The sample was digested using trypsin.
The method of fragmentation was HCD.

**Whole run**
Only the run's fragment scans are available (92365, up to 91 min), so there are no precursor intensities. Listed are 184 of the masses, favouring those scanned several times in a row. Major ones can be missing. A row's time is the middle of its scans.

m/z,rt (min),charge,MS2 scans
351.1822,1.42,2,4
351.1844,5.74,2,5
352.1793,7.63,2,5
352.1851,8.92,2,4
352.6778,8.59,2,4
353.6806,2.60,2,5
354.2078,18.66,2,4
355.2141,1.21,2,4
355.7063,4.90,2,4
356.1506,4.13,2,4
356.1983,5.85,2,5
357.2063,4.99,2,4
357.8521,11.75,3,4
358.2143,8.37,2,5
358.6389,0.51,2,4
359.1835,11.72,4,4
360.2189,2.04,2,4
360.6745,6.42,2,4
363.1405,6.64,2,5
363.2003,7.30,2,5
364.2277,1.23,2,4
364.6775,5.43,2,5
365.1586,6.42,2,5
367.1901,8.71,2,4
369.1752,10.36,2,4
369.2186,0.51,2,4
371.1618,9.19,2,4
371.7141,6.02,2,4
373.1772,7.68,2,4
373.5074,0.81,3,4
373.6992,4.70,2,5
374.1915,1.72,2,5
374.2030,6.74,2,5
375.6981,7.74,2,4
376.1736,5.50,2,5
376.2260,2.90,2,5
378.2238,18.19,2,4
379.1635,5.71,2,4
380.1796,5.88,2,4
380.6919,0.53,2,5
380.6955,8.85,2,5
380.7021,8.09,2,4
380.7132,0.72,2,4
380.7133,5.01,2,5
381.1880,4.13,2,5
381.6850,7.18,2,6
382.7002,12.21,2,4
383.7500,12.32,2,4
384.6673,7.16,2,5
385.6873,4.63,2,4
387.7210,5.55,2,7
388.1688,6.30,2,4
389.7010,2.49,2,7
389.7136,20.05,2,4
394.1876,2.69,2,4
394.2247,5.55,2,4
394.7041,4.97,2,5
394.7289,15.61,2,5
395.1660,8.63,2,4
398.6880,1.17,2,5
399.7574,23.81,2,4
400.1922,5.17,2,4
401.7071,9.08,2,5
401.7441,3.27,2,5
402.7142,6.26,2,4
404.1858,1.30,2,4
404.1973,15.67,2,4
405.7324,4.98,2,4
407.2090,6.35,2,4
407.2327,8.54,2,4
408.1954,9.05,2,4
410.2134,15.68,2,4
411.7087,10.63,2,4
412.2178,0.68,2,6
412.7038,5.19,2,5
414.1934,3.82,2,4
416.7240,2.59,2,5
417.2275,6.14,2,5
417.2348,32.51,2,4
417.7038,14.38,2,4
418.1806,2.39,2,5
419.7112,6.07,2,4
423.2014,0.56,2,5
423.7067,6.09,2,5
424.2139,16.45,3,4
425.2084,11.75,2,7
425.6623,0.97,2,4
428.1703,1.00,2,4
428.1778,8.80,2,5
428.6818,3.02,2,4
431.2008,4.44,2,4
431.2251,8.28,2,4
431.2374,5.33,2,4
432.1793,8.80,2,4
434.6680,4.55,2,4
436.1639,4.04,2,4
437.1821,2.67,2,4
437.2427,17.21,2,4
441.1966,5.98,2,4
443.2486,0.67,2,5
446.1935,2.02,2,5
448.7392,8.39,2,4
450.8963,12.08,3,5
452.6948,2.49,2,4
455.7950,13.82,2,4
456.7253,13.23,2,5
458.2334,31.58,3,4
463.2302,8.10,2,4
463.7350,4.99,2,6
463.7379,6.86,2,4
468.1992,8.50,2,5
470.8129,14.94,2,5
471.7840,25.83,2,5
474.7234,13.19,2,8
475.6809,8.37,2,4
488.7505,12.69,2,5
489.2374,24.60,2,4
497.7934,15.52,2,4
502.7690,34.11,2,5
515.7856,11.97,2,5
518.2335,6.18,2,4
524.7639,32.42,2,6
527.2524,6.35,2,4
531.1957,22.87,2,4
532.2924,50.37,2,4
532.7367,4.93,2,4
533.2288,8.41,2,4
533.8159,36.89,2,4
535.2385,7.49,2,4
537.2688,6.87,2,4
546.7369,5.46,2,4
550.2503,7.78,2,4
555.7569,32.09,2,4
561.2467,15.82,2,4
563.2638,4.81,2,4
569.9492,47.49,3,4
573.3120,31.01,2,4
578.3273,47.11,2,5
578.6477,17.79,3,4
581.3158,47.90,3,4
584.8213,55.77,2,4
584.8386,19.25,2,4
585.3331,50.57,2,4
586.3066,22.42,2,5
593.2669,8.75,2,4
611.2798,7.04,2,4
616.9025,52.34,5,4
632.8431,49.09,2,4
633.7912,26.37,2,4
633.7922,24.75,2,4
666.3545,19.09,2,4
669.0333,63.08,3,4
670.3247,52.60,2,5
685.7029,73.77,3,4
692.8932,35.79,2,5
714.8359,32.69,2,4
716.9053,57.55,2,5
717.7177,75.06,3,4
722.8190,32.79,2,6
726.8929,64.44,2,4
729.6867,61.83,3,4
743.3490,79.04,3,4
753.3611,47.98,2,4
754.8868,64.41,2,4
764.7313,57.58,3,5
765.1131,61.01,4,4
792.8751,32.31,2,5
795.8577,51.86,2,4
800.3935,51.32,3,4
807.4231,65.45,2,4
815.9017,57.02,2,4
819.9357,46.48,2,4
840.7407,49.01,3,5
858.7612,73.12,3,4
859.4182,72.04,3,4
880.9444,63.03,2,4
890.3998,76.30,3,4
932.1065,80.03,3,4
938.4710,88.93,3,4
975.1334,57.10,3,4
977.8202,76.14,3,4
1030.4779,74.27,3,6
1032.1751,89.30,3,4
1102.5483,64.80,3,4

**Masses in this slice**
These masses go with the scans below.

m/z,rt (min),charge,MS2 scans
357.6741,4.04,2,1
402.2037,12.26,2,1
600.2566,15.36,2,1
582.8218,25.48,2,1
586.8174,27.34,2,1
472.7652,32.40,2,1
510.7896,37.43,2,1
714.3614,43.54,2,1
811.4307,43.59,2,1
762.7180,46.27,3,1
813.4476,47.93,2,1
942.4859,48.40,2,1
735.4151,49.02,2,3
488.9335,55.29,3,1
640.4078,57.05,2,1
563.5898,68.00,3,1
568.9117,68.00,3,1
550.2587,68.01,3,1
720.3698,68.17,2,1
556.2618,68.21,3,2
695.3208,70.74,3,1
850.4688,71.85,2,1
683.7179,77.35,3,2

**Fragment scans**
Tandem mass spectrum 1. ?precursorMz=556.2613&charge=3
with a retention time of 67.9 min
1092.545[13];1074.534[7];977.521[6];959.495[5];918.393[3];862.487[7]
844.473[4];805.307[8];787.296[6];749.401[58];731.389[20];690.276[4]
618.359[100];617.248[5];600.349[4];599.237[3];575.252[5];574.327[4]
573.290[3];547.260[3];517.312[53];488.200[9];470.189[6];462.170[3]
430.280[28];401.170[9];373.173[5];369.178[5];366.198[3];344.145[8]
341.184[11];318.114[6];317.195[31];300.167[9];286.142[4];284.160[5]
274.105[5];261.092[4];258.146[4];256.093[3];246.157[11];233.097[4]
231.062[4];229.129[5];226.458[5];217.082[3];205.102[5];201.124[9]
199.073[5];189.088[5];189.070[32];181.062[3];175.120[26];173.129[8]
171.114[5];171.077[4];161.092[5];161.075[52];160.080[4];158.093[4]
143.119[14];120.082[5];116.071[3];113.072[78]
Fragment annotation: 175.120 (y1 +R), 246.157 (y2 +A), 317.195 (y3 +A), 430.280 (y4 +L), 517.312 (y5 +S), 618.359 (y6 +T), 749.401 (y7 +M), 862.487 (y8 +I), 977.521 (y9 +D), 1092.545 (y10 +D), 189.070 (b2 +GM), 318.114 (b3 +E), 462.170 (b5 +SG), 575.252 (b6 +I), 690.276 (b7 +D), 805.307 (b8 +D), 918.393 (b9 +I), 158.093 (y1-NH3), 229.129 (y2-NH3), 300.167 (y3-NH3), 600.349 (y6-H2O), 731.389 (y7-H2O), 366.198 (y7-H2O++), 844.473 (y8-H2O), 959.495 (y9-H2O), 1074.534 (y10-H2O), 787.296 (b8-H2O), 161.075 (a2), 547.260 (a6), 143.119 (internal GI-CO), 161.092 (internal TS-CO), 171.077 (internal TS-H2O), 171.114 (internal GI), 173.129 (internal SL-CO), 189.088 (internal TS), 199.073 (internal ES-H2O), 201.124 (internal SL), 205.102 (internal MT-CO), 217.082 (internal ES), 231.062 (internal DD), 233.097 (internal MT), 256.093 (internal ESG-H2O), 258.146 (internal SGI), 261.092 (internal ME), 274.105 (internal ESG), 286.142 (internal GID), 344.145 (internal IDD), 373.173 (internal SGID), 401.170 (internal GIDD)
Suggested sequence: GMESGIDDIMTSLAAR - secure, 99%

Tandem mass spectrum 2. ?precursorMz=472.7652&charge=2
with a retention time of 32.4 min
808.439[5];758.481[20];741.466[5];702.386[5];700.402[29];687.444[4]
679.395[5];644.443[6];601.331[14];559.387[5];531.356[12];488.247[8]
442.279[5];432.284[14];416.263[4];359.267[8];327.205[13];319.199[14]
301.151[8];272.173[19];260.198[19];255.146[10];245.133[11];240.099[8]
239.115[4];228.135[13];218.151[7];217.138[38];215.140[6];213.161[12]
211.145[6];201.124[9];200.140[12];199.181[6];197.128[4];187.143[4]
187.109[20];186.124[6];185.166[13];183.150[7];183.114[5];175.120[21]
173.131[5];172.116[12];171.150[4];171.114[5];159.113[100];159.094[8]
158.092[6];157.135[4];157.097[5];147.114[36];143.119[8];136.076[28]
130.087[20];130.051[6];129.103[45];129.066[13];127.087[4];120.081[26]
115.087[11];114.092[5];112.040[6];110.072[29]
Fragment annotation: 175.120 (y1 +R), 272.173 (y2 +P), 488.247 (y4 +SE), 601.331 (y5 +L), 700.402 (y6 +V), 245.133 (b2 +MI), 158.092 (y1-NH3), 255.146 (y2-NH3), 217.138 (a2)
Suggested sequence: MIVLSEPR - secure, 98%
Further peaks fit a co-eluting peptide: SVNLVLTAK (2+), giving 147.114 (y1), 187.109 (b2), 218.151 (y2), 301.151 (b3), 319.199 (y3), 432.284 (y4), 531.356 (y5), 758.481 (y7)

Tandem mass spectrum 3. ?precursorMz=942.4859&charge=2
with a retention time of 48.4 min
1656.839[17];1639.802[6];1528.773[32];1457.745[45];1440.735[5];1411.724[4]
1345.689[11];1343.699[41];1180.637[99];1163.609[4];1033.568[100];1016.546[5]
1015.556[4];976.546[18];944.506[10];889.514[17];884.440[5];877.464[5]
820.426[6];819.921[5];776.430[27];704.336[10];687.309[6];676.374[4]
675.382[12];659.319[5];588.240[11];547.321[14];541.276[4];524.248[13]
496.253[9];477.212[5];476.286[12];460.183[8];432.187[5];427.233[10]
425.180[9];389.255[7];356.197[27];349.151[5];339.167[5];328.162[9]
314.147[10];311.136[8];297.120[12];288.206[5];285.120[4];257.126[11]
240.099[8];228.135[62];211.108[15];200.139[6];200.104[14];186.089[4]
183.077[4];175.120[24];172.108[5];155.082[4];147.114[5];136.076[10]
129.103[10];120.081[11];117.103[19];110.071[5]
Fragment annotation: 175.120 (y1 +R), 288.206 (y2 +I), 389.255 (y3 +T), 476.286 (y4 +S), 547.321 (y5 +A), 675.382 (y6 +Q), 776.430 (y7 +T), 889.514 (y8 +L), 976.546 (y9 +S), 1033.568 (y10 +G), 1180.637 (y11 +F), 1343.699 (y12 +Y), 1457.745 (y13 +N), 1528.773 (y14 +A), 1656.839 (y15 +Q), 228.135 (b2 +VQ), 356.197 (b3 +Q), 427.233 (b4 +A), 541.276 (b5 +N), 704.336 (b6 +Y), 1015.556 (y10-H2O), 1016.546 (y10-NH3), 1163.609 (y11-NH3), 1639.802 (y15-NH3), 819.921 (y15-H2O++), 884.440 (y16-NH3++), 211.108 (b2-NH3), 339.167 (b3-NH3), 524.248 (b5-NH3), 687.309 (b6-NH3), 200.139 (a2), 172.108 (internal QA-CO), 186.089 (internal AN), 200.104 (internal QA), 257.126 (internal QQ), 314.147 (internal QAN), 328.162 (internal QQA), 349.151 (internal ANY), 477.212 (internal QANY), 120.081 (F immonium), 136.076 (Y immonium), 820.426 (y15-H2O++ M+1)
Suggested sequence: VQQANYFGSLTQASTIR - secure, 99%

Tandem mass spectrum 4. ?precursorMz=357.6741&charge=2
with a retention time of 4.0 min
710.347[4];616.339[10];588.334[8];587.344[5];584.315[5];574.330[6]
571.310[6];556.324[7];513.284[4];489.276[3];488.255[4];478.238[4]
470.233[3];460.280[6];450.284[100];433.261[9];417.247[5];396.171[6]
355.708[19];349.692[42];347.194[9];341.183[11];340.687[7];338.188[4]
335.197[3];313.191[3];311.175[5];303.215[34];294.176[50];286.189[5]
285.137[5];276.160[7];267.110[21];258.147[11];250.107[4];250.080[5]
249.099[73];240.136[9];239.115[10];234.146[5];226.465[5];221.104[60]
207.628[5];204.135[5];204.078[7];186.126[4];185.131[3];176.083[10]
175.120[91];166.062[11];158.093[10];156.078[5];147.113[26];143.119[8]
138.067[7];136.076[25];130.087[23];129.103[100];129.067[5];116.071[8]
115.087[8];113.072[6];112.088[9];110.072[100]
Fragment annotation: no assignments
Suggested sequence: unidentified

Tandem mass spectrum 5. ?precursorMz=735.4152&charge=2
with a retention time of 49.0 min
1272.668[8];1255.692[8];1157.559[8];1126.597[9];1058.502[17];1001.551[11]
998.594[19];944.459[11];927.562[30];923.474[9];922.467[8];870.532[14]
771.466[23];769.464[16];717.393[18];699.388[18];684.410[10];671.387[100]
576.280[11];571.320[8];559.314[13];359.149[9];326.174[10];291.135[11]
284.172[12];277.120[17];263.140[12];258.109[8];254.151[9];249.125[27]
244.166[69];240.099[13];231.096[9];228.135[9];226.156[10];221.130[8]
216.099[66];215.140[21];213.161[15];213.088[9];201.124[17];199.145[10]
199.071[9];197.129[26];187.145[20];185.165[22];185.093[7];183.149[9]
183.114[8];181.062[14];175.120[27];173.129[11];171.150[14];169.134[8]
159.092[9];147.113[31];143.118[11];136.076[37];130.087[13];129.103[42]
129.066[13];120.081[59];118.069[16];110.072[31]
Fragment annotation: 147.113 (y1 +K), 244.166 (y2 +P), 559.314 (y5 +SLD), 771.466 (y7 +VL), 870.532 (y8 +V), 927.562 (y9 +G), 998.594 (y10 +A), 1255.692 (y12 +EQ), 215.140 (b2 +IT), 129.103 (y1-H2O), 130.087 (y1-NH3), 226.156 (y2-H2O), 197.129 (b2-H2O), 326.174 (b3-H2O), 187.145 (a2), 228.135 (internal AGV)
Suggested sequence: ITEQAGVVLSLDPK - secure, 99%

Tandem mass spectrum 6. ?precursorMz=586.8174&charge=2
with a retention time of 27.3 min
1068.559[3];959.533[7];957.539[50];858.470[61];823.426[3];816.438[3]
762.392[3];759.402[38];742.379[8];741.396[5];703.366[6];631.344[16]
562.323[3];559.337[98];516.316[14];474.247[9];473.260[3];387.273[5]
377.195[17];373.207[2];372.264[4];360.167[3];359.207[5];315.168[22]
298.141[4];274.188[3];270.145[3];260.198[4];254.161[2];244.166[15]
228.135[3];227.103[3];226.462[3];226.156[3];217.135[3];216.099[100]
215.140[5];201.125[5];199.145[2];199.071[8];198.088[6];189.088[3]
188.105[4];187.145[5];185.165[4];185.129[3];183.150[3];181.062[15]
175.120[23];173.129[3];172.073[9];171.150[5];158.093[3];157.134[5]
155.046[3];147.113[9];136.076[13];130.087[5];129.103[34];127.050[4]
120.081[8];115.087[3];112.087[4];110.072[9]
Fragment annotation: 175.120 (y1 +R), 274.188 (y2 +V), 387.273 (y3 +L), 516.316 (y4 +E), 631.344 (y5 +D), 759.402 (y6 +Q), 858.470 (y7 +V), 957.539 (y8 +V), 216.099 (b2 +SQ), 315.168 (b3 +V), 158.093 (y1-NH3), 741.396 (y6-H2O), 742.379 (y6-NH3), 198.088 (b2-H2O), 199.071 (b2-NH3), 298.141 (b3-NH3), 188.105 (a2), 171.150 (internal VV-CO), 199.145 (internal VV), 228.135 (internal QV), 112.087 (R-NH3 immonium)
Suggested sequence: SQVVQDELVR - secure, 99%

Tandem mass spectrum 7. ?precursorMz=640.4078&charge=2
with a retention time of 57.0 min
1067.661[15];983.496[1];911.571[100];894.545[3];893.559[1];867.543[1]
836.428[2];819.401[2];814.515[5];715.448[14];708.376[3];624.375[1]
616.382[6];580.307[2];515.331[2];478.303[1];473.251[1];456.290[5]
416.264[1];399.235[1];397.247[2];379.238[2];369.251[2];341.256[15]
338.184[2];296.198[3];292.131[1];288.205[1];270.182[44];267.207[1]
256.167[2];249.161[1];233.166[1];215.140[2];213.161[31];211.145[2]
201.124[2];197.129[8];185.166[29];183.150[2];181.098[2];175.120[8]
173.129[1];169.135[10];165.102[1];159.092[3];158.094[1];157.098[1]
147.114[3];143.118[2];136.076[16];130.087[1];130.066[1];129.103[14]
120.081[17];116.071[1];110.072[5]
Fragment annotation: 175.120 (y1 +R), 288.205 (y2 +L), 416.264 (y3 +Q), 515.331 (y4 +V), 616.382 (y5 +T), 715.448 (y6 +V), 814.515 (y7 +V), 911.571 (y8 +P), 456.290 (y8++), 1067.661 (y10 +GV), 213.161 (b2 +LV), 270.182 (b3 +G), 369.251 (b4 +V), 158.094 (y1-NH3), 399.235 (y3-NH3), 893.559 (y8-H2O), 894.545 (y8-NH3), 185.166 (a2), 341.256 (a4), 129.103 (internal VG-CO), 157.098 (internal VG), 169.135 (internal VP-CO), 173.129 (internal VT-CO), 197.129 (internal VP), 201.124 (internal VT), 256.167 (internal VGV), 296.198 (internal VPV), 397.247 (internal PVVT), 624.375 (internal PVVTVQ)
Suggested sequence: LVGVPVVTVQLR - secure, 99%

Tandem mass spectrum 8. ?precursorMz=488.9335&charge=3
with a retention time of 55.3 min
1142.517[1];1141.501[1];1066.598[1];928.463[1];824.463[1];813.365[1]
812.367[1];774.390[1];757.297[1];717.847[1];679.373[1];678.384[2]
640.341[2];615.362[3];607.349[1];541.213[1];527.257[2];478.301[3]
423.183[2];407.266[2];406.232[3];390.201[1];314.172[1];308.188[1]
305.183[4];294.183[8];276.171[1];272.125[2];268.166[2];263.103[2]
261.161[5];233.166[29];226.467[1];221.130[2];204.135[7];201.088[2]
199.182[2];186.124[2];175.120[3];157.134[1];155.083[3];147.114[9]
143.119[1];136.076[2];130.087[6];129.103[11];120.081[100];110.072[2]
Fragment annotation: 147.114 (y1 +K), 390.201 (y3 +NE), 527.257 (y4 +H), 640.341 (y5 +I), 824.463 (y7 +AL), 1066.598 (y9 +IE), 129.103 (y1-H2O), 130.087 (y1-NH3), 110.072 (H immonium)
Suggested sequence: MPGIIEALIHNEK - probable, 90%

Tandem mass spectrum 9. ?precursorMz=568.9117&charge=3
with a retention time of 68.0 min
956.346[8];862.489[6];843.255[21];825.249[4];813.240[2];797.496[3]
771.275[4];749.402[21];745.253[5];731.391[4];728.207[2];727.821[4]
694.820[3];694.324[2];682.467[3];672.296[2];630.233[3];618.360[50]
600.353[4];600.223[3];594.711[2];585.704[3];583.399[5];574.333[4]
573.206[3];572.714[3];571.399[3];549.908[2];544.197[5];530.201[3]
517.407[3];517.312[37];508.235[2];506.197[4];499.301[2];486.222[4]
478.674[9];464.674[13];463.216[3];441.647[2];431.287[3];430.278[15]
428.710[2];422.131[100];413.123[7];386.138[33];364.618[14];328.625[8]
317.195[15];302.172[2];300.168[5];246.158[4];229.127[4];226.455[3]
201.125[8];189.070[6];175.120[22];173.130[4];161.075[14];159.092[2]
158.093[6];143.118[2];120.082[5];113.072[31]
Against scan 1, this peptide measures about 37.95 Da heavier. The peaks in common include that scan's y1, y2, y3, y4, y5, y6, y7 and y8. Moved by the same mass: that scan's b8 to 843.255, b9 to 956.346.
Fragment annotation: 175.120 (y1 +R), 246.158 (y2 +A), 317.195 (y3 +A), 430.278 (y4 +L), 517.312 (y5 +S), 618.360 (y6 +T), 749.402 (y7 +M), 862.489 (y8 +I), 694.324 (y13++), 463.216 (y13+++), 549.908 (y15+++ +ME), 189.070 (b2 +GM), 843.255 (b8), 956.346 (b9 +I), 158.093 (y1-NH3), 300.168 (y3-NH3), 499.301 (y5-H2O), 600.353 (y6-H2O), 731.391 (y7-H2O), 825.249 (b8-H2O), 161.075 (a2), 173.130 (internal SL-CO), 201.125 (internal SL), 302.172 (internal TSL), 694.820 (y13++ M+1)
Suggested sequence: GMESGIDDIMTSLAAR, carrying a calcium ion in place of two protons (+37.947 Da) at an undetermined site - probable, 90%

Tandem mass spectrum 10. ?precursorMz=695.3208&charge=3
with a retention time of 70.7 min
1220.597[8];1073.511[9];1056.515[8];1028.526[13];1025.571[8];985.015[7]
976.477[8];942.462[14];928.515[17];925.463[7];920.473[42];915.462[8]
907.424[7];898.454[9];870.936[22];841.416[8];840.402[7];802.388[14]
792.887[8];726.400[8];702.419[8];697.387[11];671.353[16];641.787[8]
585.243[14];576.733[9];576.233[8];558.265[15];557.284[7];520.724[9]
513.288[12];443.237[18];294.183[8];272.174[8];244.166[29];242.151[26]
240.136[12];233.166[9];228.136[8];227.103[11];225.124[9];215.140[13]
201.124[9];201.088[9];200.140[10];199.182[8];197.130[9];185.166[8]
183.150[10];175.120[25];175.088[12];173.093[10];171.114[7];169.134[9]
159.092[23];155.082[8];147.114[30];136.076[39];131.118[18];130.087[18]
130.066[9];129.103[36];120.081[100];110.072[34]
Fragment annotation: no assignments
Suggested sequence: unknown

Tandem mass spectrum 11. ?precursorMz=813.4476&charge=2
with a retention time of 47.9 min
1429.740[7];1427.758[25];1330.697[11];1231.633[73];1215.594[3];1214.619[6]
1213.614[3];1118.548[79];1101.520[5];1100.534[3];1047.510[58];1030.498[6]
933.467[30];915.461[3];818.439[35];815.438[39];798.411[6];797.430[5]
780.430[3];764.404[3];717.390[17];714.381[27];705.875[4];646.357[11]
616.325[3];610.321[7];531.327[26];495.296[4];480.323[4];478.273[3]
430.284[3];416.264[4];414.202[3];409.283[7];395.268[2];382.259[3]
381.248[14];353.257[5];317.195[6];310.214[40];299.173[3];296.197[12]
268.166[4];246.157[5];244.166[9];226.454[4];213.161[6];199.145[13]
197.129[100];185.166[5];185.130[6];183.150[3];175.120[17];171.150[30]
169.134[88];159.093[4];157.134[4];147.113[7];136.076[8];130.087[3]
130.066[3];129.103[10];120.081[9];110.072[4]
Fragment annotation: 175.120 (y1 +R), 246.157 (y2 +A), 317.195 (y3 +A), 430.284 (y4 +L), 531.327 (y5 +T), 646.357 (y6 +D), 717.390 (y7 +A), 818.439 (y8 +T), 933.467 (y9 +D), 1047.510 (y10 +N), 1118.548 (y11 +A), 1231.633 (y12 +L), 616.325 (y12++), 1330.697 (y13 +V), 1427.758 (y14 +P), 714.381 (y14++), 199.145 (b2 +VV), 296.197 (b3 +P), 395.268 (b4 +V), 915.461 (y9-H2O), 1100.534 (y11-H2O), 1101.520 (y11-NH3), 1213.614 (y12-H2O), 705.875 (y14-NH3++), 171.150 (a2), 157.134 (internal LA-CO), 169.134 (internal VP-CO), 185.130 (internal LA), 185.166 (internal VL-CO), 197.129 (internal VP), 213.161 (internal VL), 299.173 (internal LAN), 310.214 (internal PVL), 381.248 (internal PVLA), 409.283 (internal VPVL), 414.202 (internal LAND), 495.296 (internal PVLAN), 610.321 (internal PVLAND)
Suggested sequence: VVPVLANDTADTLAAR - secure, 99%

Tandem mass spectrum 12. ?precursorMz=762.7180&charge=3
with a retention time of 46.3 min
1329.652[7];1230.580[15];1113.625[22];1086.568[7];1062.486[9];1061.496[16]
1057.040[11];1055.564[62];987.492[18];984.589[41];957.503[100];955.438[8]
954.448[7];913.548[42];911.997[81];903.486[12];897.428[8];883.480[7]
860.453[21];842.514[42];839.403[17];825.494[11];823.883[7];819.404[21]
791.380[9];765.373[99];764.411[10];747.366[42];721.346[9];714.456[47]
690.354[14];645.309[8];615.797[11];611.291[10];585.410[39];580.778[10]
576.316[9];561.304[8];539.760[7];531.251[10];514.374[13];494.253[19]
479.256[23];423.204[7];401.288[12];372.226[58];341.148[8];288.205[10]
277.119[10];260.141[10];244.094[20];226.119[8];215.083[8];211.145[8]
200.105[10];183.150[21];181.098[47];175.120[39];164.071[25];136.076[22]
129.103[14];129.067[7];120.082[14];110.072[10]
Fragment annotation: 175.120 (y1 +R), 561.304 (y5), 747.366 (y7 +GE), 860.453 (y8 +L), 957.503 (y9 +P), 479.256 (y9++), 129.067 (b2 +AG), 244.094 (b3 +D), 341.148 (b4 +P), 690.354 (b7 +VLH), 819.404 (b8 +E), 987.492 (b10 +PA), 494.253 (b10++), 1230.580 (b12 +QD), 615.797 (b12++), 1329.652 (b13 +V), 576.316 (internal PVLHE), 110.072 (H immonium)
Suggested sequence: AGDPVLHEPAQDVPLGEIGSER - secure, 99%

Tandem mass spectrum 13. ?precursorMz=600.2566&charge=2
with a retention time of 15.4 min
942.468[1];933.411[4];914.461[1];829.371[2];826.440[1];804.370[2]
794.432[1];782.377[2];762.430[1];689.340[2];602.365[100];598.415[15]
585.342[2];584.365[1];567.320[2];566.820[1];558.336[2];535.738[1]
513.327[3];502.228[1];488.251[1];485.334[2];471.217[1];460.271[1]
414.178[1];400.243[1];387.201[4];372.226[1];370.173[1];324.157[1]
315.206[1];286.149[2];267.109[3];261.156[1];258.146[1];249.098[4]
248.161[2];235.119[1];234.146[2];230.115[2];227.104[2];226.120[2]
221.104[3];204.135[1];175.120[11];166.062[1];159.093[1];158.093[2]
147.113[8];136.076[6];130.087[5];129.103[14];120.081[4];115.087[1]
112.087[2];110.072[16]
Fragment annotation: 175.120 (y1 +R), 460.271 (y3 +WV), 689.340 (y5 +ND), 804.370 (y6 +D), 933.411 (y7 +E), 535.738 (y8++ +H), 267.109 (b2 +EH), 158.093 (y1-NH3), 249.098 (b2-H2O), 110.072 (H immonium), 112.087 (R-NH3 immonium), 159.093 (W immonium)
Suggested sequence: EHEDNDWVR - probable, 95%

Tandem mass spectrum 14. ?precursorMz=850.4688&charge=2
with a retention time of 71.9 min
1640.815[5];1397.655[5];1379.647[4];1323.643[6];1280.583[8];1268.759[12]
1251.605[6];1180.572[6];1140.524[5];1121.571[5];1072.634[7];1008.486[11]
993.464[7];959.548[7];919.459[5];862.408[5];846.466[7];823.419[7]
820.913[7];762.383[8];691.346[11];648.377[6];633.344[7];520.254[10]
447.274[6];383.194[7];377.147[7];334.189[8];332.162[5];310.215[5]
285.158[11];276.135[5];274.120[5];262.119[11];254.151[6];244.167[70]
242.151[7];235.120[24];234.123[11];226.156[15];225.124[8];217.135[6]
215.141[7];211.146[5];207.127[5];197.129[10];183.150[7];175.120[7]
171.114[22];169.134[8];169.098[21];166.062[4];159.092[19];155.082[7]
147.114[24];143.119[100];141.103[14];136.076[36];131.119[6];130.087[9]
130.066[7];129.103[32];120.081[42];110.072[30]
Fragment annotation: 147.114 (y1 +K), 846.466 (y8), 959.548 (y9 +L), 1072.634 (y10 +L), 1268.759 (y12 +PV), 274.120 (b2 +WS), 129.103 (y1-H2O), 130.087 (y1-NH3), 159.092 (W immonium)
Suggested sequence: WSGTPVLLEAGELLSK - favoured, 80%

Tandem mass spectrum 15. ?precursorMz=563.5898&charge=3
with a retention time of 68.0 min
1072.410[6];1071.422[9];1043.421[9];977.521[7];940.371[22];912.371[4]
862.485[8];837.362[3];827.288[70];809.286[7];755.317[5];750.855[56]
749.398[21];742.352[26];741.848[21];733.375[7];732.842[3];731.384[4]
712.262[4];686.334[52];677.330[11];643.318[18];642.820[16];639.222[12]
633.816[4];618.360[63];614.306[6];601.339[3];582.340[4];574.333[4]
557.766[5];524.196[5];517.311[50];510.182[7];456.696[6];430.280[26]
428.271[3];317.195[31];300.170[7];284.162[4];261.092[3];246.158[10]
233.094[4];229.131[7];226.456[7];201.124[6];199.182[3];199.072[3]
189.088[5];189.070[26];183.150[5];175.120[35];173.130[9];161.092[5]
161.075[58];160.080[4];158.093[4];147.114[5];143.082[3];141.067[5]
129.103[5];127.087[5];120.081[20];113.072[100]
Compared with scan 1, the neutral mass is about 21.99 Da heavier. Recurring here: scan 1's y2, y3, y4, y5, y6, y7, y8 and y9. Moved by the same mass: scan 1's b7 to 712.262, b8 to 827.288, b9 to 940.371.
Fragment annotation: 175.120 (y1 +R), 246.158 (y2 +A), 317.195 (y3 +A), 430.280 (y4 +L), 517.311 (y5 +S), 618.360 (y6 +T), 749.398 (y7 +M), 862.485 (y8 +I), 977.521 (y9 +D), 557.766 (y10++ +D(na)), 614.306 (y11++ +I), 642.820 (y12++ +G), 686.334 (y13++ +S), 750.855 (y14++ +E), 189.070 (b2 +GM), 712.262 (b7), 827.288 (b8 +D), 940.371 (b9 +I), 1071.422 (b10 +M), 158.093 (y1-NH3), 229.131 (y2-NH3), 300.170 (y3-NH3), 601.339 (y6-NH3), 731.384 (y7-H2O), 633.816 (y12-H2O++), 677.330 (y13-H2O++), 741.848 (y14-H2O++), 809.286 (b8-H2O), 161.075 (a2), 1043.421 (a10), 143.082 (internal AA), 161.092 (internal TS-CO), 173.130 (internal SL-CO), 189.088 (internal TS), 201.124 (internal SL), 233.094 (internal MT), 261.092 (internal ME), 643.318 (y12++ M+1), 742.352 (y14-H2O++ M+1)
Suggested sequence: GMESGIDDIMTSLAAR plus a sodium ion in place of a proton (+21.982 Da), site not determined - probable, 90%

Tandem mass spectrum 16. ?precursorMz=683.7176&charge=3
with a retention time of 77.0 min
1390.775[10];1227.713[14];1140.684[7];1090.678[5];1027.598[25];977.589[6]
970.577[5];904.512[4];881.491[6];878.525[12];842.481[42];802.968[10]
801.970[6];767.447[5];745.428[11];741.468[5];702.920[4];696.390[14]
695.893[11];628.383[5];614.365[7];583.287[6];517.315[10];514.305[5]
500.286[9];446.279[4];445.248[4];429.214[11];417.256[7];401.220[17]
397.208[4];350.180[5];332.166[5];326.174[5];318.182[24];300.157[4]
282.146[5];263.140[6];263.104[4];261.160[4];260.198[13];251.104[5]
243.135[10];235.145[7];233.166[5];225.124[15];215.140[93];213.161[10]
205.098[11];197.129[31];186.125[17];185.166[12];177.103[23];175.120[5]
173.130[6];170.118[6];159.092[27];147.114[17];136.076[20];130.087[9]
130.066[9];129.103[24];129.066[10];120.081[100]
Fragment annotation: 147.114 (y1 +K), 260.198 (y2 +L), 446.279 (y3 +W), 517.315 (y4 +A), 745.428 (y6 +LD), 842.481 (y7 +P), 970.577 (y8 +K), 1027.598 (y9 +G), 514.305 (y9++), 1140.684 (y10 +I), 1227.713 (y11 +S), 614.365 (y11++), 1390.775 (y12 +Y), 695.893 (y12++), 801.970 (y14++ +IV), 243.135 (b2 +EI), 300.157 (b3 +G), 129.103 (y1-H2O), 130.087 (y1-NH3), 500.286 (y4-NH3), 225.124 (b2-H2O), 282.146 (b3-H2O), 429.214 (b4-H2O), 215.140 (a2), 177.103 (internal GF-CO), 185.166 (internal IV-CO), 186.125 (internal GK), 205.098 (internal GF), 213.161 (internal IV), 233.166 (internal FI-CO), 235.145 (internal VY-CO), 251.104 (internal YS), 261.160 (internal FI), 263.140 (internal VY), 318.182 (internal IGF), 326.174 (internal PLD), 397.208 (internal PLDA), 583.287 (internal PLDAW), 120.081 (F immonium), 136.076 (Y immonium), 159.092 (W immonium), 696.390 (y12++ M+1)
Suggested sequence: EIGFIVYSIGKPLDAWLK - secure, 99%

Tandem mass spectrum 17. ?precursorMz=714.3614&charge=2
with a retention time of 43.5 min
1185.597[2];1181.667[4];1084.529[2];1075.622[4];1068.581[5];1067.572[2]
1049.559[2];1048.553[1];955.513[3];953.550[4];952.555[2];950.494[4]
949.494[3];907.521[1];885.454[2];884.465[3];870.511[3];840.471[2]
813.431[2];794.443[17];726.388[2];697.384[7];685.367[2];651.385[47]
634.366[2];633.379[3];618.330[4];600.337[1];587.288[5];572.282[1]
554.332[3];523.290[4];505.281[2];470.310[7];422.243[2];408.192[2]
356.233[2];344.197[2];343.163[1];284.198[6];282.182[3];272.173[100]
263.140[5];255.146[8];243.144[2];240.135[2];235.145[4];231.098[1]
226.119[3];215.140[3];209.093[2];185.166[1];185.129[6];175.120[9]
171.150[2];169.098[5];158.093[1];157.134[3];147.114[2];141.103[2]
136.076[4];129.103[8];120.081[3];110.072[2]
Fragment annotation: 175.120 (y1 +R), 572.282 (y4 +AYY), 685.367 (y5 +L), 813.431 (y6 +Q), 884.465 (y7 +A), 955.513 (y8 +A), 1084.529 (y9 +E), 1185.597 (y10 +T), 158.093 (y1-NH3), 215.140 (a2), 136.076 (Y immonium)
Suggested sequence: ELTEAAQLAYYR - probable, 90%

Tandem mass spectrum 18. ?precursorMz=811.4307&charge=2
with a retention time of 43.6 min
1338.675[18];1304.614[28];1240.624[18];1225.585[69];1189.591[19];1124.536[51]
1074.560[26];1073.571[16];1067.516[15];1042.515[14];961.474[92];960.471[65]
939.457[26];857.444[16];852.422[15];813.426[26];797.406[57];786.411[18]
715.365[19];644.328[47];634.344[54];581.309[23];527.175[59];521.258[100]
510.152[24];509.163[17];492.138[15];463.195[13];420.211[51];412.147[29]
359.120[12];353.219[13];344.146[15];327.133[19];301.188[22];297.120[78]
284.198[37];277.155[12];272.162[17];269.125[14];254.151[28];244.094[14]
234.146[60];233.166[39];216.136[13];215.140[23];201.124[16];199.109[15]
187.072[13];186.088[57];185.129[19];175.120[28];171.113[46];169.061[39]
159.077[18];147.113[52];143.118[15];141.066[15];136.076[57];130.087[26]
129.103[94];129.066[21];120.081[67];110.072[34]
Fragment annotation: 175.120 (y1 +R), 852.422 (y8), 939.457 (y9 +S), 1067.516 (y11 +GA), 1124.536 (y12 +G), 1225.585 (y13 +T), 1338.675 (y14 +I), 171.113 (b2 +VA), 284.198 (b3 +I), 143.118 (a2), 120.081 (F immonium)
Suggested sequence: VAIITGGASGFGESTVR - secure, 99%

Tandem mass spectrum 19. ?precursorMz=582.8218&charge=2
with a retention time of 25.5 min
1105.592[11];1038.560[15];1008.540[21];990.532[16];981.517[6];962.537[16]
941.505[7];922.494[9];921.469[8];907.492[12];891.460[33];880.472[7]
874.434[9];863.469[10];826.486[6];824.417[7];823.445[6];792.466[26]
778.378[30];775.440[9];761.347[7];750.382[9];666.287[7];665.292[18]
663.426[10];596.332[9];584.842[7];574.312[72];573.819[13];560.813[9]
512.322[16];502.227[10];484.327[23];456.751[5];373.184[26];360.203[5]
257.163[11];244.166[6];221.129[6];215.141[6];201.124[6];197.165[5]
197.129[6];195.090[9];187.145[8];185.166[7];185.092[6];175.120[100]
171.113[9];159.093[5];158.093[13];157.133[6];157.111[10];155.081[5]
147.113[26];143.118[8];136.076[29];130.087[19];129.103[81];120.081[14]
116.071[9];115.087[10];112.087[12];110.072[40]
Fragment annotation: no assignments
Suggested sequence: unassigned

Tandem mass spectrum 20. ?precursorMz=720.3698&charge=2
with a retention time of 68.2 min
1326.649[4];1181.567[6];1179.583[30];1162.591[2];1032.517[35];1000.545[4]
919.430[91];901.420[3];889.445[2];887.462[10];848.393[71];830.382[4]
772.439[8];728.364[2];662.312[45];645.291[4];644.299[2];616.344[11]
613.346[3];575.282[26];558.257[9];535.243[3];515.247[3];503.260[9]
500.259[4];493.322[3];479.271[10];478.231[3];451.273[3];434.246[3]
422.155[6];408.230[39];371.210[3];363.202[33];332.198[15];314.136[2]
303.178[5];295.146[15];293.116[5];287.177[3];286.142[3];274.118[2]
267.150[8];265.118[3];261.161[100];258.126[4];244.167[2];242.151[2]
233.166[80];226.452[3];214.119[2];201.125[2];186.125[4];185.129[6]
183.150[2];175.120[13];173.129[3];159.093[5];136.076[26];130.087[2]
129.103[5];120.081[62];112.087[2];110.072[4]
Fragment annotation: no assignments
Suggested sequence: not identified

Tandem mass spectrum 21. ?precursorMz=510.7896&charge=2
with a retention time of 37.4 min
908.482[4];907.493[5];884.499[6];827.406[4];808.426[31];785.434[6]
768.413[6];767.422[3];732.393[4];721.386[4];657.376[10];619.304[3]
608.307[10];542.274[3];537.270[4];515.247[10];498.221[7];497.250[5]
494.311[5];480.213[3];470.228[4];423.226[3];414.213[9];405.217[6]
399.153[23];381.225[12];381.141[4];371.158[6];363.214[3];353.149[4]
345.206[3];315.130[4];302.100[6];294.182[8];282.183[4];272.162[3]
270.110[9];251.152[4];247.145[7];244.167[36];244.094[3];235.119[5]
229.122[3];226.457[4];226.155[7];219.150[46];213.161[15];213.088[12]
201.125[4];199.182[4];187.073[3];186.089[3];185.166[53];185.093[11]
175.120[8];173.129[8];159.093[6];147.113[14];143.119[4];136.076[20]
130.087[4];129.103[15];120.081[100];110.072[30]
Fragment annotation: 147.113 (y1 +K), 294.182 (y2 +F), 423.226 (y3 +E), 537.270 (y4 +N), 608.307 (y5 +A), 721.386 (y6 +L), 808.426 (y7 +S), 907.493 (y8 +V), 213.161 (b2 +IV), 129.103 (y1-H2O), 130.087 (y1-NH3), 405.217 (y3-H2O), 282.183 (b3-H2O), 185.166 (a2), 272.162 (internal SLA), 315.130 (internal ANE), 120.081 (F immonium)
Suggested sequence: IVSLANEFK - secure, 99%

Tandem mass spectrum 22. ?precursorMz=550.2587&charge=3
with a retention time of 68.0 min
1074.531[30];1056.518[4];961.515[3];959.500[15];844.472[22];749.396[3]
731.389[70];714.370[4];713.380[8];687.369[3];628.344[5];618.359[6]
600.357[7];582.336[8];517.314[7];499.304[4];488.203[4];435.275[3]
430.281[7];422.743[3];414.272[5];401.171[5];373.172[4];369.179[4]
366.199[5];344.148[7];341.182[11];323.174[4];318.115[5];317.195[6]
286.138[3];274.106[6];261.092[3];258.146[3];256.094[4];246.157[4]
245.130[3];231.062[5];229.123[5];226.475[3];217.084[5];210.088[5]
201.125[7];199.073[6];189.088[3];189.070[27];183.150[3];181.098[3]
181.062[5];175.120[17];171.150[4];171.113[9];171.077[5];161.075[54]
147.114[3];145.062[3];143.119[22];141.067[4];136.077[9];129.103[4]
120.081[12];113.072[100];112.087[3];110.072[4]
Fragment annotation: no assignments
Suggested sequence: none found

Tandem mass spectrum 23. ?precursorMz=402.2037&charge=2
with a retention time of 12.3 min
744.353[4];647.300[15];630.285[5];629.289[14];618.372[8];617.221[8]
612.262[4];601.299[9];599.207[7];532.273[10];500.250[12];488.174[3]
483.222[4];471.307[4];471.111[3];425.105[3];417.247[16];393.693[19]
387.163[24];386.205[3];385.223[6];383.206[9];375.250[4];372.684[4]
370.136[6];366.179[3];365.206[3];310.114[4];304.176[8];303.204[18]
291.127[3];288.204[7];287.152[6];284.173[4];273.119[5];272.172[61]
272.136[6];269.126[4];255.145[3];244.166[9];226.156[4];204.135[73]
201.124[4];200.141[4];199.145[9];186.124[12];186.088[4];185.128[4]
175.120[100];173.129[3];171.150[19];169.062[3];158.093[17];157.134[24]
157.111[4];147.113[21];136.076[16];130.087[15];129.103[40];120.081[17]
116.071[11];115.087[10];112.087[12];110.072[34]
Fragment annotation: no assignments
Suggested sequence: not identified

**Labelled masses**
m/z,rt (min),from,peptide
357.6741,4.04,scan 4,unlabelled
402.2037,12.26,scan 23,unlabelled
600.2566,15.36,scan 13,EHEDNDWVR
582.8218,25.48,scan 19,unlabelled
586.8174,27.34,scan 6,SQVVQDELVR
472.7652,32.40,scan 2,MIVLSEPR
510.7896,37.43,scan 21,IVSLANEFK
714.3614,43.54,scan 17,ELTEAAQLAYYR
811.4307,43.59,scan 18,VAIITGGASGFGESTVR
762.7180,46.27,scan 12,AGDPVLHEPAQDVPLGEIGSER
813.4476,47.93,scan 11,VVPVLANDTADTLAAR
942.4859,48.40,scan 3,VQQANYFGSLTQASTIR
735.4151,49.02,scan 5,ITEQAGVVLSLDPK
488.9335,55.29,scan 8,MPGIIEALIHNEK
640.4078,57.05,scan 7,LVGVPVVTVQLR
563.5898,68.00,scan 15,"GMESGIDDIMTSLAAR and a sodium ion in place of a proton (+21.982 Da), position not fixed by the fragments"
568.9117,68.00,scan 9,GMESGIDDIMTSLAAR with a calcium ion in place of two protons (+37.947 Da); the site is not settled
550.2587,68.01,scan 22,unlabelled
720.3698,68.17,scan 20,unlabelled
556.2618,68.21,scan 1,GMESGIDDIMTSLAAR
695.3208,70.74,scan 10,unlabelled
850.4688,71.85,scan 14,WSGTPVLLEAGELLSK (uncertain)
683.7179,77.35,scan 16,EIGFIVYSIGKPLDAWLK